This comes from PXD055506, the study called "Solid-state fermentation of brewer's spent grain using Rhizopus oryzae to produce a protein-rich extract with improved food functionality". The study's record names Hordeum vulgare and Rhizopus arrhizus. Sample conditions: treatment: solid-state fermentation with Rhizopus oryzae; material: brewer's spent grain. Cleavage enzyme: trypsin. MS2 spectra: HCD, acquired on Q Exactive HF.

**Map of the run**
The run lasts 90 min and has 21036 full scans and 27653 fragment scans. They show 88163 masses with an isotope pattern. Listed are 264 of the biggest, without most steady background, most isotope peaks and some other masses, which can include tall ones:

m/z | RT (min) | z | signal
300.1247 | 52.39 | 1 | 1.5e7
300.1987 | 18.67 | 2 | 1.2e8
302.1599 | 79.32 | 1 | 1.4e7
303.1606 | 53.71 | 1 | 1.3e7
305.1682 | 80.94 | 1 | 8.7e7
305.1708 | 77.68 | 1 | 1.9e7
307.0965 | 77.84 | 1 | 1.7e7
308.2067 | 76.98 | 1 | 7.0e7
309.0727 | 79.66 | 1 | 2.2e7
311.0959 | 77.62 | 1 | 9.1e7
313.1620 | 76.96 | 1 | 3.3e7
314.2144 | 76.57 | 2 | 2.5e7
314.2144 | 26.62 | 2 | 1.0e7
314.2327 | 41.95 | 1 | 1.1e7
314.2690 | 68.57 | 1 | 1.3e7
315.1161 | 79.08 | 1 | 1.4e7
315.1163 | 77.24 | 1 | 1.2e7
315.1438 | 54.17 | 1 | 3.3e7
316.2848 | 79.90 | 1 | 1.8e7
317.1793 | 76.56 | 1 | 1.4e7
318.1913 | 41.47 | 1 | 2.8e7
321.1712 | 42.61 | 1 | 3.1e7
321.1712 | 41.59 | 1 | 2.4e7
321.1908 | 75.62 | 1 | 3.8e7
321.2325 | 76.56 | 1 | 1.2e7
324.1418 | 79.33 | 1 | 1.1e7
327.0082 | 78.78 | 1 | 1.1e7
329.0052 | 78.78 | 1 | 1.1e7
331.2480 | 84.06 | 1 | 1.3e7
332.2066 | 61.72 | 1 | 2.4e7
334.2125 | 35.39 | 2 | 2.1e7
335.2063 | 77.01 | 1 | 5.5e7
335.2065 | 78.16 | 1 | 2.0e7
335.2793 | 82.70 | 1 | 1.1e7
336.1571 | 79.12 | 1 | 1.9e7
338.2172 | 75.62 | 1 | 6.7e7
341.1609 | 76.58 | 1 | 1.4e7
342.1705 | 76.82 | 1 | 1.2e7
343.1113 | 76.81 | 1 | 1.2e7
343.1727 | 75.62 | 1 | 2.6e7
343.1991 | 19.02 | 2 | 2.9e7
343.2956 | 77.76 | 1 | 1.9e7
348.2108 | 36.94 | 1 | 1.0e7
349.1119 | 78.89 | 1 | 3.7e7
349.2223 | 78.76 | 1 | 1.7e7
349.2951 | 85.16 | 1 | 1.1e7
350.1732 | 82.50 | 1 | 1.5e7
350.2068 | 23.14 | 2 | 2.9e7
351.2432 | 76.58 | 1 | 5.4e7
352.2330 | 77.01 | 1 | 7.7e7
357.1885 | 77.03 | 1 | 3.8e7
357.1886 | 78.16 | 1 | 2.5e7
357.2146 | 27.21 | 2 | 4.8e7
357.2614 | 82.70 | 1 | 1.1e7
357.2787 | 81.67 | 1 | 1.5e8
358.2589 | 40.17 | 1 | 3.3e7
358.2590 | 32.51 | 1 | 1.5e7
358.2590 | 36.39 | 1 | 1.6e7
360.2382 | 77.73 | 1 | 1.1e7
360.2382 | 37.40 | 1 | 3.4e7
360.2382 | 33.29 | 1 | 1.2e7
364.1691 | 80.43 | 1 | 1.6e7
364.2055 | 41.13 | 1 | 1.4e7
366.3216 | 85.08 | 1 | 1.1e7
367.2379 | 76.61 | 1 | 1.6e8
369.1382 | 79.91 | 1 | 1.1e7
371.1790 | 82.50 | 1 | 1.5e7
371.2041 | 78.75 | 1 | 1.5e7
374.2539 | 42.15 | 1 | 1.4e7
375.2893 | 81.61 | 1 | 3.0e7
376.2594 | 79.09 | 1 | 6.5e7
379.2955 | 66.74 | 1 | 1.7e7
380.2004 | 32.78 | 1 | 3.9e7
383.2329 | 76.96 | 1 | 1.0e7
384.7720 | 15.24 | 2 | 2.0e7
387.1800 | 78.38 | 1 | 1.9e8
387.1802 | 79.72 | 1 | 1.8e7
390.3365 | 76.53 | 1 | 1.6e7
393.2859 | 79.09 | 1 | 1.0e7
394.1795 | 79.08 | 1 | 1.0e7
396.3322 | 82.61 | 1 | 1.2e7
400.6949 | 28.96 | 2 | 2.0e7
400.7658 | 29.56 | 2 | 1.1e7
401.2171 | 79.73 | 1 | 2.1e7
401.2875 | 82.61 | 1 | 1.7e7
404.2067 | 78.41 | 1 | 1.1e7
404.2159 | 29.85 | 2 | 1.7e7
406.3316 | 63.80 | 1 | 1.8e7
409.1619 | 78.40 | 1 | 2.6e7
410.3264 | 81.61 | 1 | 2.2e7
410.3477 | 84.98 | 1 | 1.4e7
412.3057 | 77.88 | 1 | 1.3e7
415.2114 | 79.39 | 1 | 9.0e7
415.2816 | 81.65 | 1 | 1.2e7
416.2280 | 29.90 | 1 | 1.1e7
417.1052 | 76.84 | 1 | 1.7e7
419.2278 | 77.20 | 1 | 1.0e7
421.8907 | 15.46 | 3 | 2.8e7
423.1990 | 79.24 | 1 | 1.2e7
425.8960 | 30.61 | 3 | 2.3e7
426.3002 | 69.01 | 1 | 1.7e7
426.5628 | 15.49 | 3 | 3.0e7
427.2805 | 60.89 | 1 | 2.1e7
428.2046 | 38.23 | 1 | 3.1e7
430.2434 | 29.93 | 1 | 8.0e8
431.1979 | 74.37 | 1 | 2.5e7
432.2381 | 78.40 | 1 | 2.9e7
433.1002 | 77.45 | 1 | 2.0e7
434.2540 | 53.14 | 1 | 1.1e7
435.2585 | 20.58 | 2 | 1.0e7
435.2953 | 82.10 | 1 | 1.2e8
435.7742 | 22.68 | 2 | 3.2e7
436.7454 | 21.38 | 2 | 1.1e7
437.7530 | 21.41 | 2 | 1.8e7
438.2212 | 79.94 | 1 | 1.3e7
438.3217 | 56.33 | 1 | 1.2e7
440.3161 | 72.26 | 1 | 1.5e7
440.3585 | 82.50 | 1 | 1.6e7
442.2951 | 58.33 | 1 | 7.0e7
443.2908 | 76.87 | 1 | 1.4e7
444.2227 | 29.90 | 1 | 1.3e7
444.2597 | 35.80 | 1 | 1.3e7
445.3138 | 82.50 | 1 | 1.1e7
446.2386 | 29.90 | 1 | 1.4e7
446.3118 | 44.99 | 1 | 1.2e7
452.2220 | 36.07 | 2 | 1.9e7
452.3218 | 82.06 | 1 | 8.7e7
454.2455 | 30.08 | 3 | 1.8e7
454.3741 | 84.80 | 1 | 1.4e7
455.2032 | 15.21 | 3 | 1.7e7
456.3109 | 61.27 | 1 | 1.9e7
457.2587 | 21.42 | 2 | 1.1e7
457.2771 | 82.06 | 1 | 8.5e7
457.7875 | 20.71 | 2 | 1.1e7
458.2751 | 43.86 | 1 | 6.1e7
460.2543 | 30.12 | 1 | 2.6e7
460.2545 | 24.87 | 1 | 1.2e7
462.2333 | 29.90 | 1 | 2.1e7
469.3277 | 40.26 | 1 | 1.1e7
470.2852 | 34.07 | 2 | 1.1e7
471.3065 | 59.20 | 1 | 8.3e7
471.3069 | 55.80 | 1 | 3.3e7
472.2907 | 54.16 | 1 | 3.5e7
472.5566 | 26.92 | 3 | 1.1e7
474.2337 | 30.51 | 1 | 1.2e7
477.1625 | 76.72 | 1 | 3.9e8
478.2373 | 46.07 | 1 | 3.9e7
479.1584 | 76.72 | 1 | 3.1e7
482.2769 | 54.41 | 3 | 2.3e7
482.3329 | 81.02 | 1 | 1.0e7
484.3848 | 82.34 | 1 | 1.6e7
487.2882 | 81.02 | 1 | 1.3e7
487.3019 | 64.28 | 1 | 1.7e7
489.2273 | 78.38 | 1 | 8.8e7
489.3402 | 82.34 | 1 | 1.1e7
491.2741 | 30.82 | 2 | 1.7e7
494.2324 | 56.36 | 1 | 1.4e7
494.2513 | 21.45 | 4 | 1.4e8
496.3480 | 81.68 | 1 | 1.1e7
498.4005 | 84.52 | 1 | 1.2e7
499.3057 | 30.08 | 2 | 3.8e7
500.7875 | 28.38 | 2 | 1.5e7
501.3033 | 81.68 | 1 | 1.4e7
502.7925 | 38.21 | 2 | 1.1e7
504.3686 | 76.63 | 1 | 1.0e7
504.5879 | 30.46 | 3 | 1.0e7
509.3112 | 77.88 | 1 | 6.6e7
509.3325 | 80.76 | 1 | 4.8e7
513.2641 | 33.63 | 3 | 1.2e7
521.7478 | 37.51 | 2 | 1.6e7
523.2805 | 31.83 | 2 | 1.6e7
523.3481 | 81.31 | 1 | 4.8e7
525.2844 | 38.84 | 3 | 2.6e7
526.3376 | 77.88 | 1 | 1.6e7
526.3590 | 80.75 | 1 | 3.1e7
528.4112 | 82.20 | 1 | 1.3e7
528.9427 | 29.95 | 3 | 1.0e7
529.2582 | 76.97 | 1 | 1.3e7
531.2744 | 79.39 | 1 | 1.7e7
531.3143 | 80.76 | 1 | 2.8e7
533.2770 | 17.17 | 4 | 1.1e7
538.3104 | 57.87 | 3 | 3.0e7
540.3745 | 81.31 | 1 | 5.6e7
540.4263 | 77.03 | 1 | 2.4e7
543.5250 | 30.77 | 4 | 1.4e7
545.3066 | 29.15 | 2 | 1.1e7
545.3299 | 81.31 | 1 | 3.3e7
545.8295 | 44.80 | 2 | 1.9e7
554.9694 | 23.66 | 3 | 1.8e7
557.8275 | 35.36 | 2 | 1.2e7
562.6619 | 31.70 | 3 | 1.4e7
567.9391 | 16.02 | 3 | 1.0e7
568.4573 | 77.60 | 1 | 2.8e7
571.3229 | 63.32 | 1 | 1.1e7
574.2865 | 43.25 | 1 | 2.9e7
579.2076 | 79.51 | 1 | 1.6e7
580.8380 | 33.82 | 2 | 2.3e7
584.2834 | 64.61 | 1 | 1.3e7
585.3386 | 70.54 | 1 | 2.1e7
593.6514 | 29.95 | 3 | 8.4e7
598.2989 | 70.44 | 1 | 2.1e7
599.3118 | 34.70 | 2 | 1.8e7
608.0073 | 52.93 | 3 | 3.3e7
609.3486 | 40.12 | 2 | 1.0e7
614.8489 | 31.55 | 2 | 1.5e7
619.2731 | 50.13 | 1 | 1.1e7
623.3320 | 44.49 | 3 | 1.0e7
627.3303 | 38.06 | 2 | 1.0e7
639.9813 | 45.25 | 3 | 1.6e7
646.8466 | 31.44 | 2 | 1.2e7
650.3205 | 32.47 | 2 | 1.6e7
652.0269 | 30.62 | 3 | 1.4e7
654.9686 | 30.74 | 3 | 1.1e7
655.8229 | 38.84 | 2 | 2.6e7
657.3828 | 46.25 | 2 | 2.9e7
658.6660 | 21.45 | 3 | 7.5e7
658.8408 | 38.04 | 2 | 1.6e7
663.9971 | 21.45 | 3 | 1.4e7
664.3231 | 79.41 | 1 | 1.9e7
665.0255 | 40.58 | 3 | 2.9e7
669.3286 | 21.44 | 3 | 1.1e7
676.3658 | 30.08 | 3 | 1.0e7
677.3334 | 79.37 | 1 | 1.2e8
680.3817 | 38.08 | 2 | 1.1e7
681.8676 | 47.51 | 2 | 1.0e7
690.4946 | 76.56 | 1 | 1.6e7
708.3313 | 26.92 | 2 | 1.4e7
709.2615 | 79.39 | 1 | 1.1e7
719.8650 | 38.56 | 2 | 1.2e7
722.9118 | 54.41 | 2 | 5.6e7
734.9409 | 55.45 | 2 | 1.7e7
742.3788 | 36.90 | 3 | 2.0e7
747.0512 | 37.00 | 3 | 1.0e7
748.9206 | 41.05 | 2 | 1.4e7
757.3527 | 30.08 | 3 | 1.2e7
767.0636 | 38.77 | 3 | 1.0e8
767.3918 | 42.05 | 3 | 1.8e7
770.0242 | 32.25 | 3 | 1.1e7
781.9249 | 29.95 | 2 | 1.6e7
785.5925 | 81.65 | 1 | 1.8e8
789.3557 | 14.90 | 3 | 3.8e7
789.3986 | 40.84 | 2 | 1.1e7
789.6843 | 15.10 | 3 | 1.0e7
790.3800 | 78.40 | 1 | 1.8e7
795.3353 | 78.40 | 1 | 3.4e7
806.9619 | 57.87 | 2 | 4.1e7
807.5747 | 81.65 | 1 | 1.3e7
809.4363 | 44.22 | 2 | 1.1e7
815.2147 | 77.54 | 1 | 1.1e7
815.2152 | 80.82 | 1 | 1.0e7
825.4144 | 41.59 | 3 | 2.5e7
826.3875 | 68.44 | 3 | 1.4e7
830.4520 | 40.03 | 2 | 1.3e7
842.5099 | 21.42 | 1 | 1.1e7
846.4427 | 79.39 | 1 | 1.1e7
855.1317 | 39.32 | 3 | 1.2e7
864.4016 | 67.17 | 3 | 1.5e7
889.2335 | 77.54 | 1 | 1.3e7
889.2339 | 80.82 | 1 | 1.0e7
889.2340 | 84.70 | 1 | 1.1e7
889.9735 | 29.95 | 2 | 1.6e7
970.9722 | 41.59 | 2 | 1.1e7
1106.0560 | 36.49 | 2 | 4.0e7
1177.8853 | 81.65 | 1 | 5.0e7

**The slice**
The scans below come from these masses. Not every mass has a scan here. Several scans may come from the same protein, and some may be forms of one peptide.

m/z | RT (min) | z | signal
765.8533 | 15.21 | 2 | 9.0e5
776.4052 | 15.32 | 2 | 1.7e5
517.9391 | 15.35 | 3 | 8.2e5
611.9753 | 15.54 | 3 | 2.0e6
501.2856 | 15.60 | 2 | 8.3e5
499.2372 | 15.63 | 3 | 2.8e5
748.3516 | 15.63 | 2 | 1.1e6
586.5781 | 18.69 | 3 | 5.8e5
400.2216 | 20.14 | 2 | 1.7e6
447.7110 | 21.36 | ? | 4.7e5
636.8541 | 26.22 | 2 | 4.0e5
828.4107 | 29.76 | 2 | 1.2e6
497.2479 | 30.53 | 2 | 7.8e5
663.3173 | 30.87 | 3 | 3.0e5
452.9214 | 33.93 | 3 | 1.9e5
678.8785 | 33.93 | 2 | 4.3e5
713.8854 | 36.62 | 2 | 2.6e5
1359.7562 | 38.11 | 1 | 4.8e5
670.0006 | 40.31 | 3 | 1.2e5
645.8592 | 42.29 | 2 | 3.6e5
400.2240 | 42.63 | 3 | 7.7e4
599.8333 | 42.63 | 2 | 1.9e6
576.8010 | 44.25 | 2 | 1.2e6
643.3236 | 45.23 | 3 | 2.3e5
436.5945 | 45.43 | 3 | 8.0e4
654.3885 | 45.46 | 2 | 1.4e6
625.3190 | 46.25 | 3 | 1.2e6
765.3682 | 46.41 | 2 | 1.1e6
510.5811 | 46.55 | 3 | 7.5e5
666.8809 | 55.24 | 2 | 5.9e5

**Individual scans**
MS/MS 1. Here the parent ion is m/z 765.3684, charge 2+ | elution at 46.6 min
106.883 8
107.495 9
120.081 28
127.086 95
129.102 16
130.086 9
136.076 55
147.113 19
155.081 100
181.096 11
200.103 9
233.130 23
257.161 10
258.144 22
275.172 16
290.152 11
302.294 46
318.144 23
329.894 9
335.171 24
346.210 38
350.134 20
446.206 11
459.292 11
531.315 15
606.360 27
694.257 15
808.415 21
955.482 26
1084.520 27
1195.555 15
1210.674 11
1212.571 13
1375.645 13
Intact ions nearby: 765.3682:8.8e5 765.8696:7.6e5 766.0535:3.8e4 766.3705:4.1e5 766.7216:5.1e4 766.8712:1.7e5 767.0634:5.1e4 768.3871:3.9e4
Peak labels: 147.113 is y1; 275.172 is y2; 346.210 is y3; 459.292 is y4; 606.360 is y5; 808.415 is y7; 955.482 is y8; 1084.520 is y9; 1212.571 is y10; 1375.645 is y11; 155.081 is b2; 318.144 is b3; 446.206 is b4; 129.102 is y1-H2O; 130.086 is y1-NH3; 257.161 is y2-H2O; 258.144 is y2-NH3; 1195.555 is y10-NH3; 127.086 is a2; 290.152 is a3; 200.103 is AQ internal; 350.134 is FSD internal; 120.081 is imm(F); 136.076 is imm(Y)
Proposed peptide: GPYQEFSDFLAQK
ID confidence: near certain, 99%
From: Small ribosomal subunit protein uS5 (G6F64_001348, A0A9P6XIP5)

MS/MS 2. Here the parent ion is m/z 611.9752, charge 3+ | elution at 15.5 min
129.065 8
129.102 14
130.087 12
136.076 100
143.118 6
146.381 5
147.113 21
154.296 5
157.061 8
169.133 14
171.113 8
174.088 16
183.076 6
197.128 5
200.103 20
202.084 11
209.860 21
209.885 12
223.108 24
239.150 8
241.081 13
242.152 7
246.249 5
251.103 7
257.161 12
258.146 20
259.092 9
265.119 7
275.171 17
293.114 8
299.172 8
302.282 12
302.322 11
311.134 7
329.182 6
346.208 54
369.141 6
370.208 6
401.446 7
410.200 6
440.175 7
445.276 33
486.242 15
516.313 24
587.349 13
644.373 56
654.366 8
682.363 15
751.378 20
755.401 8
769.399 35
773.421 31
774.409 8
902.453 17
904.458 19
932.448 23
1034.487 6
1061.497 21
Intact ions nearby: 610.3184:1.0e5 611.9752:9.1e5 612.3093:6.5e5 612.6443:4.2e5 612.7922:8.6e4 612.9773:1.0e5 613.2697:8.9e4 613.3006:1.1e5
Peak labels: 147.113 is y1; 275.171 is y2; 346.208 is y3; 445.276 is y4; 516.313 is y5; 587.349 is y6; 644.373 is y7; 773.421 is y8; 902.453 is y9; 202.084 is b2; 486.242 is b4; 682.363 is b6; 769.399 is b7; 932.448 is b8; 1061.497 is b9; 129.102 is y1-H2O; 130.087 is y1-NH3; 257.161 is y2-H2O; 258.146 is y2-NH3; 329.182 is y3-NH3; 755.401 is y8-H2O; 751.378 is b7-H2O; 174.088 is a2; 654.366 is a6; 904.458 is a8; 129.065 is GA internal; 143.118 is AV-CO internal; 169.133 is PV-CO internal; 171.113 is AV internal; 197.128 is PV internal; 200.103 is AQ internal; 223.108 is SY-CO internal; 241.081 is EE-H2O internal; 251.103 is SY internal; 259.092 is EE internal; 265.119 is YE-CO internal; 293.114 is YE internal; 299.172 is VAQ internal; 370.208 is AVAQ internal; 136.076 is imm(Y)
Proposed peptide: NSQRPVSYEEGAAVAQK
ID confidence: near certain, 99%
From: GTP-binding protein rhoA (G6F51_003512, A0A9P6X905)

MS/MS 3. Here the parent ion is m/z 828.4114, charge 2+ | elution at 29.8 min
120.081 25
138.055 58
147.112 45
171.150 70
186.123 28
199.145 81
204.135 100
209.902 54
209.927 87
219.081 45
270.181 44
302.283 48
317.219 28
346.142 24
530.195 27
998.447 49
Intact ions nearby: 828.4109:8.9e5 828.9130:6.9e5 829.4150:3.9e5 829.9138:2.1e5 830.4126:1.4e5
Peak labels: 147.112 is y1; 204.135 is y2; 317.219 is y3; 998.447 is y9; 199.145 is b2; 270.181 is b3; 186.123 is y2-H2O; 171.150 is a2; 219.081 is AM[+15.9949] internal; 120.081 is imm(F)
Proposed peptide: VVAM[+15.9949]LQNDM[+15.9949]TGFIGK
ID confidence: very likely, 90%
From: Peptide hydrolase (G6F64_005021, A0A9P7BT63)

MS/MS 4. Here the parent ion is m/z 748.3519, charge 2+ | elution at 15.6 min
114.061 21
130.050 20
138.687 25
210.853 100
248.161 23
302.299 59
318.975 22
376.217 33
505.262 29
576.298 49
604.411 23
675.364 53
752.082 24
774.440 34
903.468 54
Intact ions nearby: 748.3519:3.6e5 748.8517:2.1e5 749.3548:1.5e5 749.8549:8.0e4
Peak labels: 248.161 is y2; 376.217 is y3; 505.262 is y4; 576.298 is y5; 675.364 is y6; 774.440 is y7; 903.468 is y8
Proposed peptide: EAGSTM[+15.9949]EVVAEQTK
ID confidence: near certain, 99%
From: Triosephosphate isomerase, cytosolic (P34937, Hordeum vulgare)

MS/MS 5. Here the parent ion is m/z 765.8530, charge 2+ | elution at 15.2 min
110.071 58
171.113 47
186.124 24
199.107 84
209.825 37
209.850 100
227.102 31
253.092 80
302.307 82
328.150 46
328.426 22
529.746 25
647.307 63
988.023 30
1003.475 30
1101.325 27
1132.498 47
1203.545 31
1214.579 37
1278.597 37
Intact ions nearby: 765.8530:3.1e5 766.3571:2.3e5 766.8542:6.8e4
Peak labels: 647.307 is y6; 1003.475 is y9; 1203.545 is y11; 199.107 is b2; 328.150 is b3; 186.124 is y2-H2O; 171.113 is a2
Proposed peptide: TPEAEQDINNNTGK
ID confidence: very likely, 90%
From: AB hydrolase-1 domain-containing protein (G6F51_003737, A0A9P6YGZ9)

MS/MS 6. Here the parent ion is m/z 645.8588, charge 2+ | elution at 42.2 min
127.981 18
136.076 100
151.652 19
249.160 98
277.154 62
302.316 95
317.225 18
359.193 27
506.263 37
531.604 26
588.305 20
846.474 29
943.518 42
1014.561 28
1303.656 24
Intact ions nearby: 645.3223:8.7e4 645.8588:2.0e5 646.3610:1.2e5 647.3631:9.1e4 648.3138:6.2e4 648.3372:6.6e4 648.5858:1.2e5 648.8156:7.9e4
Peak labels: 359.193 is y3; 506.263 is y4; 846.474 is y8; 943.518 is y9; 1014.561 is y10; 277.154 is b2; 249.160 is a2; 136.076 is imm(Y)
Proposed peptide: YLAPGGLIFPDK
ID confidence: very likely, 90%
From: type I protein arginine methyltransferase (G6F51_007790, A0A9P6Y7V9)

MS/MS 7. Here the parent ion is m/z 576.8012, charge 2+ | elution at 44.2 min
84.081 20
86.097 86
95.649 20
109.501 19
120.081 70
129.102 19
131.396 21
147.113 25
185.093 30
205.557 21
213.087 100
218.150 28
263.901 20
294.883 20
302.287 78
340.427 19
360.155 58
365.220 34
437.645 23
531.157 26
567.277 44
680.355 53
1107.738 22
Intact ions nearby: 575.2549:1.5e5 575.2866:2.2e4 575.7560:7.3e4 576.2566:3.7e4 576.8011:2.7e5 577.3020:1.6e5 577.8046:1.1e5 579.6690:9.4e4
Peak labels: 147.113 is y1; 218.150 is y2; 365.220 is y3; 567.277 is y5; 680.355 is y6; 213.087 is b2; 360.155 is b3; 129.102 is y1-H2O; 185.093 is a2; 84.081 is imm(K-NH3); 86.097 is imm(L/I); 120.081 is imm(F)
Proposed peptide: PDFLISDFAK
ID confidence: near certain, 99%
From: Ubiquitin-activating enzyme E1 1 (G6F64_003808, A0A9P7BUD4)

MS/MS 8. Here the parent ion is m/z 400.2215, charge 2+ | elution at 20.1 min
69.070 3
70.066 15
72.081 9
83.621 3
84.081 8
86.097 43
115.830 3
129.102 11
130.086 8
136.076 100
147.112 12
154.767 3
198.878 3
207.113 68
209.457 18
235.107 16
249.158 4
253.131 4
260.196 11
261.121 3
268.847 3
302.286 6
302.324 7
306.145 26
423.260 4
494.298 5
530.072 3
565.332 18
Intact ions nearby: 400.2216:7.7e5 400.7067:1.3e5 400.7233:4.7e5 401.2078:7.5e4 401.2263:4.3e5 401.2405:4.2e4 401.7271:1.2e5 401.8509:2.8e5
Peak labels: 147.112 is y1; 260.196 is y2; 423.260 is y3; 494.298 is y4; 565.332 is y5; 235.107 is b2; 306.145 is b3; 129.102 is y1-H2O; 130.086 is y1-NH3; 207.113 is a2; 84.081 is imm(K-NH3); 86.097 is imm(L/I); 136.076 is imm(Y)
Proposed peptide: AYAAYLK
ID confidence: likely, 80%
From: Enoyl reductase (ER) domain-containing protein (G6F64_006602, A0A9P6X8D5), if the peptide is right

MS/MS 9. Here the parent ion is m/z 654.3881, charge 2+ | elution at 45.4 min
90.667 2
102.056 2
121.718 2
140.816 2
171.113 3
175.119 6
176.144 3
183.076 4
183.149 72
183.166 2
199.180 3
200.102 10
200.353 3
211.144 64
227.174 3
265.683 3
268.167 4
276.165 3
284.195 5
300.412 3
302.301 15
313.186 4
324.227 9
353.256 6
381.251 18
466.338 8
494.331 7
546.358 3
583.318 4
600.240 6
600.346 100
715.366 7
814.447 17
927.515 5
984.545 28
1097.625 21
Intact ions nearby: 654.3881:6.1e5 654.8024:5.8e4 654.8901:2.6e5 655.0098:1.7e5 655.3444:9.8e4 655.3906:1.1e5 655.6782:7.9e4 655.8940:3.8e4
Peak labels: 175.119 is y1; 276.165 is y2; 600.346 is y5; 715.366 is y6; 814.447 is y7; 927.515 is y8; 984.545 is y9; 1097.625 is y10; 211.144 is b2; 324.227 is b3; 381.251 is b4; 494.331 is b5; 583.318 is y5-NH3; 183.149 is a2; 353.256 is a4; 466.338 is a5; 171.113 is LG internal; 199.180 is LL-CO internal; 227.174 is LL internal; 284.195 is LLG internal
Proposed peptide: PLLGIVDPLNTR
ID confidence: near certain, 99%
From: hydroxyacid-oxoacid transhydrogenase (G6F64_006123, A0A9P7BRV7)

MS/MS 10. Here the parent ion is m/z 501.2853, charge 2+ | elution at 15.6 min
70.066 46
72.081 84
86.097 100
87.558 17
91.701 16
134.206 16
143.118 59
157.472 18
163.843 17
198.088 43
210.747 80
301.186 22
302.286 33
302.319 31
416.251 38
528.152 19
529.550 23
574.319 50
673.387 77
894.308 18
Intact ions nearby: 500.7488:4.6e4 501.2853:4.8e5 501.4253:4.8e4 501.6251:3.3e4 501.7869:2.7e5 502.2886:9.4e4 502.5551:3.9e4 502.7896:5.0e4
Peak labels: 416.251 is y4; 574.319 is y6; 673.387 is y7; 301.186 is y3-H2O; 198.088 is b3-H2O; 70.066 is imm(P); 72.081 is imm(V); 86.097 is imm(L/I)
Proposed peptide: GTGIVASPTAK
ID confidence: very likely, 90%
From: Small ribosomal subunit protein uS5 (G6F64_001348, A0A9P6XIP5)

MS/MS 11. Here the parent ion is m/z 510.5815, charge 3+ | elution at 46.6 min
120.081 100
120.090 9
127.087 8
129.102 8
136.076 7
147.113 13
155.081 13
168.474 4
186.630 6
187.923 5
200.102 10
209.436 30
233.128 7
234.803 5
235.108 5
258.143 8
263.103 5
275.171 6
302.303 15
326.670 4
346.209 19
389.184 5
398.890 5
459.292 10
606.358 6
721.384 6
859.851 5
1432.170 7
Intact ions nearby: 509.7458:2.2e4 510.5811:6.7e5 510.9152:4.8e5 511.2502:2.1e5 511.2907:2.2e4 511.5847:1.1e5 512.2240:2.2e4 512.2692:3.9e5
Same neutral mass as scan 1, in a different charge state and at about the same time. Shared peaks include that scan's b2, y1, y2, y3, y4 and y5.
Peak labels: 147.113 is y1; 275.171 is y2; 346.209 is y3; 459.292 is y4; 606.358 is y5; 721.384 is y6; 155.081 is b2; 129.102 is y1-H2O; 258.143 is y2-NH3; 127.087 is a2; 200.102 is AQ internal; 235.108 is FS internal; 263.103 is DF internal; 389.184 is PYQ internal; 120.081 is imm(F); 136.076 is imm(Y)
Proposed peptide: GPYQEFSDFLAQK
ID confidence: near certain, 99%
From: Small ribosomal subunit protein uS5 (G6F64_001348, A0A9P6XIP5)

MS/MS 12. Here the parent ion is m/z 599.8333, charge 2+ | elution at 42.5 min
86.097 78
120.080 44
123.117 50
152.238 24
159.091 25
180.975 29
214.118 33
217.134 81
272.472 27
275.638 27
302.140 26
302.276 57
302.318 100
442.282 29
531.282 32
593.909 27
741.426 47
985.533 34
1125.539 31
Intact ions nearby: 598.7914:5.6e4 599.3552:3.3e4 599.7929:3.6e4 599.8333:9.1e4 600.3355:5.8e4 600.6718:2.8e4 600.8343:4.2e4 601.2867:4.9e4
Peak labels: 442.282 is y4; 741.426 is y7; 985.533 is y9; 214.118 is b2; 86.097 is imm(L/I); 120.080 is imm(F)
Proposed peptide: VNPFADIPLGR
ID confidence: very likely, 90%
From: Ketoreductase domain-containing protein (G6F64_004416, A0A9P7BTH0)

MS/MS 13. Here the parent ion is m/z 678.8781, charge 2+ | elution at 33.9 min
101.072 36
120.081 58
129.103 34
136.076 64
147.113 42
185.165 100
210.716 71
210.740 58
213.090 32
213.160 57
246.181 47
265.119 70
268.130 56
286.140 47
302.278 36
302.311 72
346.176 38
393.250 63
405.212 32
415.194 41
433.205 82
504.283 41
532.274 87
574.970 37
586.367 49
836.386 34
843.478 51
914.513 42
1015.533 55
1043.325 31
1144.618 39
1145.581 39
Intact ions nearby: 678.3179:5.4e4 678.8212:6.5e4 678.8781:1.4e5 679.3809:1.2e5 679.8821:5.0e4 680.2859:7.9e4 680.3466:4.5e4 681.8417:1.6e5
Peak labels: 586.367 is y6; 843.478 is y9; 914.513 is y10; 1144.618 is y12; 213.160 is b2; 185.165 is a2
Proposed peptide: VLETAADALVAGAR
ID confidence: very likely, 90%
From: Sterol 24-C-methyltransferase (G6F64_009245, A0A9P6X3Y6)

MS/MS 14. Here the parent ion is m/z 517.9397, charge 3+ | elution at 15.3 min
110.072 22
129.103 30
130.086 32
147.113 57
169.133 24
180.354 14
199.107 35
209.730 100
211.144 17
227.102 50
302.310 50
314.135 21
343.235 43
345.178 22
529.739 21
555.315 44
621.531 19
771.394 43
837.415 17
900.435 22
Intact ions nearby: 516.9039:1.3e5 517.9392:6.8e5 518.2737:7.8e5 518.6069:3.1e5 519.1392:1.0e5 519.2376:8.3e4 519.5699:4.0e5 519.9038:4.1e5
Peak labels: 147.113 is y1; 343.235 is y3; 771.394 is y7; 345.178 is b3; 555.315 is b5; 129.103 is y1-H2O; 130.086 is y1-NH3; 199.107 is b2-NH3; 211.144 is PI internal; 227.102 is EP internal; 314.135 is SEP internal
Proposed peptide: KSEPIPEANNEPVK
ID confidence: very likely, 90%
From: Protein disulfide-isomerase (PDI, P80284, Hordeum vulgare)

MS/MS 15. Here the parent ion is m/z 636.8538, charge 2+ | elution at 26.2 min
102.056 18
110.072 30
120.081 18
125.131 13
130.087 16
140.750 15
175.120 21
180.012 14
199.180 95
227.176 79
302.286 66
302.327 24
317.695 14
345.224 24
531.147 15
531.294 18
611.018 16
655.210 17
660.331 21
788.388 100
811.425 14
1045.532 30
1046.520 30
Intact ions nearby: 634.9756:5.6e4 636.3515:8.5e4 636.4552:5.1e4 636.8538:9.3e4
Peak labels: 175.120 is y1; 660.331 is y5; 788.388 is y6; 1045.532 is y9; 227.176 is b2; 199.180 is a2; 102.056 is imm(E)
Proposed peptide: LLASVQQEIDR isolated at M+1
ID confidence: likely, 65%
Alternative assignments: LLEKEQAAVDR isolated at M+1 (long shot, 20%)
More than one peptide fits the precursor and some of the fragments.
From: SWI5-dependent HO expression protein 3 (G6F51_002627, A0A9P7CF19), if the peptide is right

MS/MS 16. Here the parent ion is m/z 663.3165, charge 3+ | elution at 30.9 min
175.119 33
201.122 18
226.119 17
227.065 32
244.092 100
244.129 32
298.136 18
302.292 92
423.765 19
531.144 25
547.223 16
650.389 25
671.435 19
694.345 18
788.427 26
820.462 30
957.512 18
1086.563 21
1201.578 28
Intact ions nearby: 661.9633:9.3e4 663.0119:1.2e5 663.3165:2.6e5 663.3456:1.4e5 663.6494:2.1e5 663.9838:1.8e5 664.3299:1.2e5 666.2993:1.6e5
Peak labels: 175.119 is y1; 820.462 is y6; 957.512 is y7; 1086.563 is y8; 1201.578 is y9; 694.345 is y11(2+); 244.092 is b2; 227.065 is b2-NH3
Proposed peptide: DQVEESVDEHQYQLLR
ID confidence: very likely, 90%
From: RRM domain-containing protein (G6F64_000415, A0A9P6XKG9)

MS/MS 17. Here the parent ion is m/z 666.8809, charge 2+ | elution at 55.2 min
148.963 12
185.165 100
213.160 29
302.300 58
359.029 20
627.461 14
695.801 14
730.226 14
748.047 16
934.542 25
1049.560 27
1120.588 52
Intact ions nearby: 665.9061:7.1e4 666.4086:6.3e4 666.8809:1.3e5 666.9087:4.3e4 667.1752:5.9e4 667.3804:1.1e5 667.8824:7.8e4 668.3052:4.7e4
Peak labels: 934.542 is y8; 1049.560 is y9; 1120.588 is y10; 213.160 is b2; 185.165 is a2
Proposed peptide: VIADGTLLDFLR
ID confidence: very likely, 90%
From: phosphoenolpyruvate carboxylase (F2DPX3, Hordeum vulgare)

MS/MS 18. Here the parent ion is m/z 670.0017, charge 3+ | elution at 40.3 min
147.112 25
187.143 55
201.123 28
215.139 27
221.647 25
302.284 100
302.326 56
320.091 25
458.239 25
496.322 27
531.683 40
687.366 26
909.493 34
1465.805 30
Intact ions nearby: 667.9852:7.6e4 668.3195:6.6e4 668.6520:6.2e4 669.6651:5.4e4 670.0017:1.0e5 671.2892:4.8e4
Peak labels: 147.112 is y1; 687.366 is y6; 458.239 is b5; 201.123 is y2-NH3
Proposed peptide: FGPGVTSEIGM[+15.9949]DLNNIQAK isolated at M+1
ID confidence: toss-up, 60%
From: hydroxyacid-oxoacid transhydrogenase (G6F64_006123, A0A9P7BRV7), if the peptide is right

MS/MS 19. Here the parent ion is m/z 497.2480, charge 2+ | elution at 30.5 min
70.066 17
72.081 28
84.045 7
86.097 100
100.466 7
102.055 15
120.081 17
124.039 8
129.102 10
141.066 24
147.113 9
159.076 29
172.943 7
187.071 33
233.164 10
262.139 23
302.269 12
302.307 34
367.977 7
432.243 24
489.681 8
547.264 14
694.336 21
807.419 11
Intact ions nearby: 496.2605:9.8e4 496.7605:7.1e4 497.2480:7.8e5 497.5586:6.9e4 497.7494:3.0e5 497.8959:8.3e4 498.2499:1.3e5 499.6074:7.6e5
Peak labels: 147.113 is y1; 262.139 is y2; 432.243 is y4; 547.264 is y5; 694.336 is y6; 807.419 is y7; 187.071 is b2; 129.102 is y1-H2O; 159.076 is a2; 84.045 is imm(E-H2O); 86.097 is imm(L/I); 102.055 is imm(E); 120.081 is imm(F)
Proposed peptide: GELFDGIDK
ID confidence: near certain, 98%
From: NADPH--hemoprotein reductase (G6F51_007817, A0A9P6Y7Z2)

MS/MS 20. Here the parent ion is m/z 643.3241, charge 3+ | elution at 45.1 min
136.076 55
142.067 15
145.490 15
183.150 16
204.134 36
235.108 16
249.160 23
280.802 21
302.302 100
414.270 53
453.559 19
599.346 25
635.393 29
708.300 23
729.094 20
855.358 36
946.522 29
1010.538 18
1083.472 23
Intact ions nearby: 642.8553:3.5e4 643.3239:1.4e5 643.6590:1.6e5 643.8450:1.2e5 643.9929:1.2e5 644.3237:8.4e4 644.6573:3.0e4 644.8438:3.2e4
Peak labels: 204.134 is y2; 414.270 is y4; 599.346 is y6; 708.300 is b7; 855.358 is b8; 1083.472 is b10
Proposed peptide: SAHPEADFLDFVNAPIGK
ID confidence: very likely, 90%
From: hydroxyacid-oxoacid transhydrogenase (G6F64_006123, A0A9P7BRV7)

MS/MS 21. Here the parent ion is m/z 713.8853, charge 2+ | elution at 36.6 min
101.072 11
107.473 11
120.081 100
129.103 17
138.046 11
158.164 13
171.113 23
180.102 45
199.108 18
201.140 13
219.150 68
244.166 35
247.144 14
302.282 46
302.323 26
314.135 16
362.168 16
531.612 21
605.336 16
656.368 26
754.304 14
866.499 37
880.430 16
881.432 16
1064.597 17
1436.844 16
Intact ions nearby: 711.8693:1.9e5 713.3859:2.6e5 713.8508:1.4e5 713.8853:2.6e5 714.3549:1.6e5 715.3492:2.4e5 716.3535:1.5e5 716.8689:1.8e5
Peak labels: 244.166 is y2; 656.368 is y6; 866.499 is y8; 1064.597 is y10; 247.144 is b2; 362.168 is b3; 129.103 is y1-H2O; 219.150 is a2; 171.113 is PT-CO internal; 199.108 is PT internal; 314.135 is DPT internal; 120.081 is imm(F)
Proposed peptide: FVDPTPLPDSIPK isolated at M+1
ID confidence: very likely, 85%
From: NADH-ubiquinone oxidoreductase (G6F51_005049, A0A9P6YE42)

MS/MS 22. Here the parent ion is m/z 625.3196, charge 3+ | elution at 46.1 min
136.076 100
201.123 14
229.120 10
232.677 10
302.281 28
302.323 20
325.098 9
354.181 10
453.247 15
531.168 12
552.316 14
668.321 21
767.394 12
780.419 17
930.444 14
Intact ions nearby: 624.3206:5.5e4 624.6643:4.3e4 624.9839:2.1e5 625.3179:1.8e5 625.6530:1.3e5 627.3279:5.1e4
Peak labels: 668.321 is y5; 767.394 is y6; 930.444 is y7; 453.247 is b4; 552.316 is b5; 780.419 is b7; 136.076 is imm(Y)
Proposed peptide: VPQQVLDYYVEQYTK isolated at M+1
ID confidence: very likely, 90%
From: AB hydrolase-1 domain-containing protein (G6F51_003737, A0A9P6YGZ9)

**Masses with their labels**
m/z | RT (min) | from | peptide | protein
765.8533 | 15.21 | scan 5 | TPEAEQDINNNTGK | AB hydrolase-1 domain-containing protein (A0A9P6YGZ9)
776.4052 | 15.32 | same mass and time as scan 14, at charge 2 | KSEPIPEANNEPVK | PDI
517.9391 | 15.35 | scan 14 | KSEPIPEANNEPVK | PDI
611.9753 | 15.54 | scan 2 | NSQRPVSYEEGAAVAQK | GTP-binding protein rhoA (A0A9P6X905)
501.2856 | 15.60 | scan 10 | GTGIVASPTAK | Small ribosomal subunit protein uS5 (A0A9P6XIP5)
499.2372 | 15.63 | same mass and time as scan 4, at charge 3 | EAGSTM[+15.9949]EVVAEQTK | Triosephosphate isomerase, cytosolic (P34937)
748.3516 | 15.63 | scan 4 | EAGSTM[+15.9949]EVVAEQTK | Triosephosphate isomerase, cytosolic (P34937)
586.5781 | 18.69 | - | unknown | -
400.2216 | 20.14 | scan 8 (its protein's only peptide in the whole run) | AYAAYLK (uncertain) | Enoyl reductase (ER) domain-containing protein (A0A9P6X8D5), if the peptide is right (rests on one peptide)
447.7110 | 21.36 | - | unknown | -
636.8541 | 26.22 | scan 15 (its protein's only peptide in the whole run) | LLASVQQEIDR isolated at M+1 (uncertain) | SWI5-dependent HO expression protein 3 (A0A9P7CF19), if the peptide is right (rests on one peptide)
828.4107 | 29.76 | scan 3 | VVAM[+15.9949]LQNDM[+15.9949]TGFIGK | Peptide hydrolase (A0A9P7BT63)
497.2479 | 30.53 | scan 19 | GELFDGIDK | NADPH--hemoprotein reductase (A0A9P6Y7Z2)
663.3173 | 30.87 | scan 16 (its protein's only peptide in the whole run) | DQVEESVDEHQYQLLR | RRM domain-containing protein (A0A9P6XKG9) (rests on one peptide)
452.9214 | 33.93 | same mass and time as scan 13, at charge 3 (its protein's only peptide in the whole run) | VLETAADALVAGAR | Sterol 24-C-methyltransferase (A0A9P6X3Y6) (rests on one peptide)
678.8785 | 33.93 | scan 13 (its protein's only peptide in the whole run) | VLETAADALVAGAR | Sterol 24-C-methyltransferase (A0A9P6X3Y6) (rests on one peptide)
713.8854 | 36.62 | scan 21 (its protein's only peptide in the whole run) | FVDPTPLPDSIPK isolated at M+1 | NADH-ubiquinone oxidoreductase (A0A9P6YE42) (rests on one peptide)
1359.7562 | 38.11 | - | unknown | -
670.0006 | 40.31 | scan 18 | FGPGVTSEIGM[+15.9949]DLNNIQAK isolated at M+1 (uncertain) | hydroxyacid-oxoacid transhydrogenase (A0A9P7BRV7), if the peptide is right
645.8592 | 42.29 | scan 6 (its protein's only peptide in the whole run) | YLAPGGLIFPDK | type I protein arginine methyltransferase (A0A9P6Y7V9) (rests on one peptide)
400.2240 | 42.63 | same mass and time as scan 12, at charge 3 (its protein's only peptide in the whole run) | VNPFADIPLGR | Ketoreductase domain-containing protein (A0A9P7BTH0) (rests on one peptide)
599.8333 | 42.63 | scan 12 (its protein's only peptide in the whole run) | VNPFADIPLGR | Ketoreductase domain-containing protein (A0A9P7BTH0) (rests on one peptide)
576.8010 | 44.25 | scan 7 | PDFLISDFAK | Ubiquitin-activating enzyme E1 1 (A0A9P7BUD4)
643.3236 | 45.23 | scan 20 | SAHPEADFLDFVNAPIGK | hydroxyacid-oxoacid transhydrogenase (A0A9P7BRV7)
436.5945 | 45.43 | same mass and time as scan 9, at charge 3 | PLLGIVDPLNTR | hydroxyacid-oxoacid transhydrogenase (A0A9P7BRV7)
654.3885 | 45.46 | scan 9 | PLLGIVDPLNTR | hydroxyacid-oxoacid transhydrogenase (A0A9P7BRV7)
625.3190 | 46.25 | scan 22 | VPQQVLDYYVEQYTK isolated at M+1 | AB hydrolase-1 domain-containing protein (A0A9P6YGZ9)
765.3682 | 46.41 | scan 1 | GPYQEFSDFLAQK | Small ribosomal subunit protein uS5 (A0A9P6XIP5)
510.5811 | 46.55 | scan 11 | GPYQEFSDFLAQK | Small ribosomal subunit protein uS5 (A0A9P6XIP5)
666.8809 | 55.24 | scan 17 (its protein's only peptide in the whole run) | VIADGTLLDFLR | phosphoenolpyruvate carboxylase (F2DPX3) (rests on one peptide)

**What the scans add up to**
- Scans 1, 10 and 11: 2 peptides of Small ribosomal subunit protein uS5 (G6F64_001348, A0A9P6XIP5). These scans cover residues 184-194 and 247-259 of its 262 residues.
- Scans 5 and 22: 2 peptides of AB hydrolase-1 domain-containing protein (G6F51_003737, A0A9P6YGZ9). These scans cover residues 164-177 and 214-228 of its 322 residues.
- Scans 9 and 20: 2 peptides of hydroxyacid-oxoacid transhydrogenase (G6F64_006123, A0A9P7BRV7). These scans cover residues 167-184 and 232-243 of its 337 residues. Scan 18 may belong here too.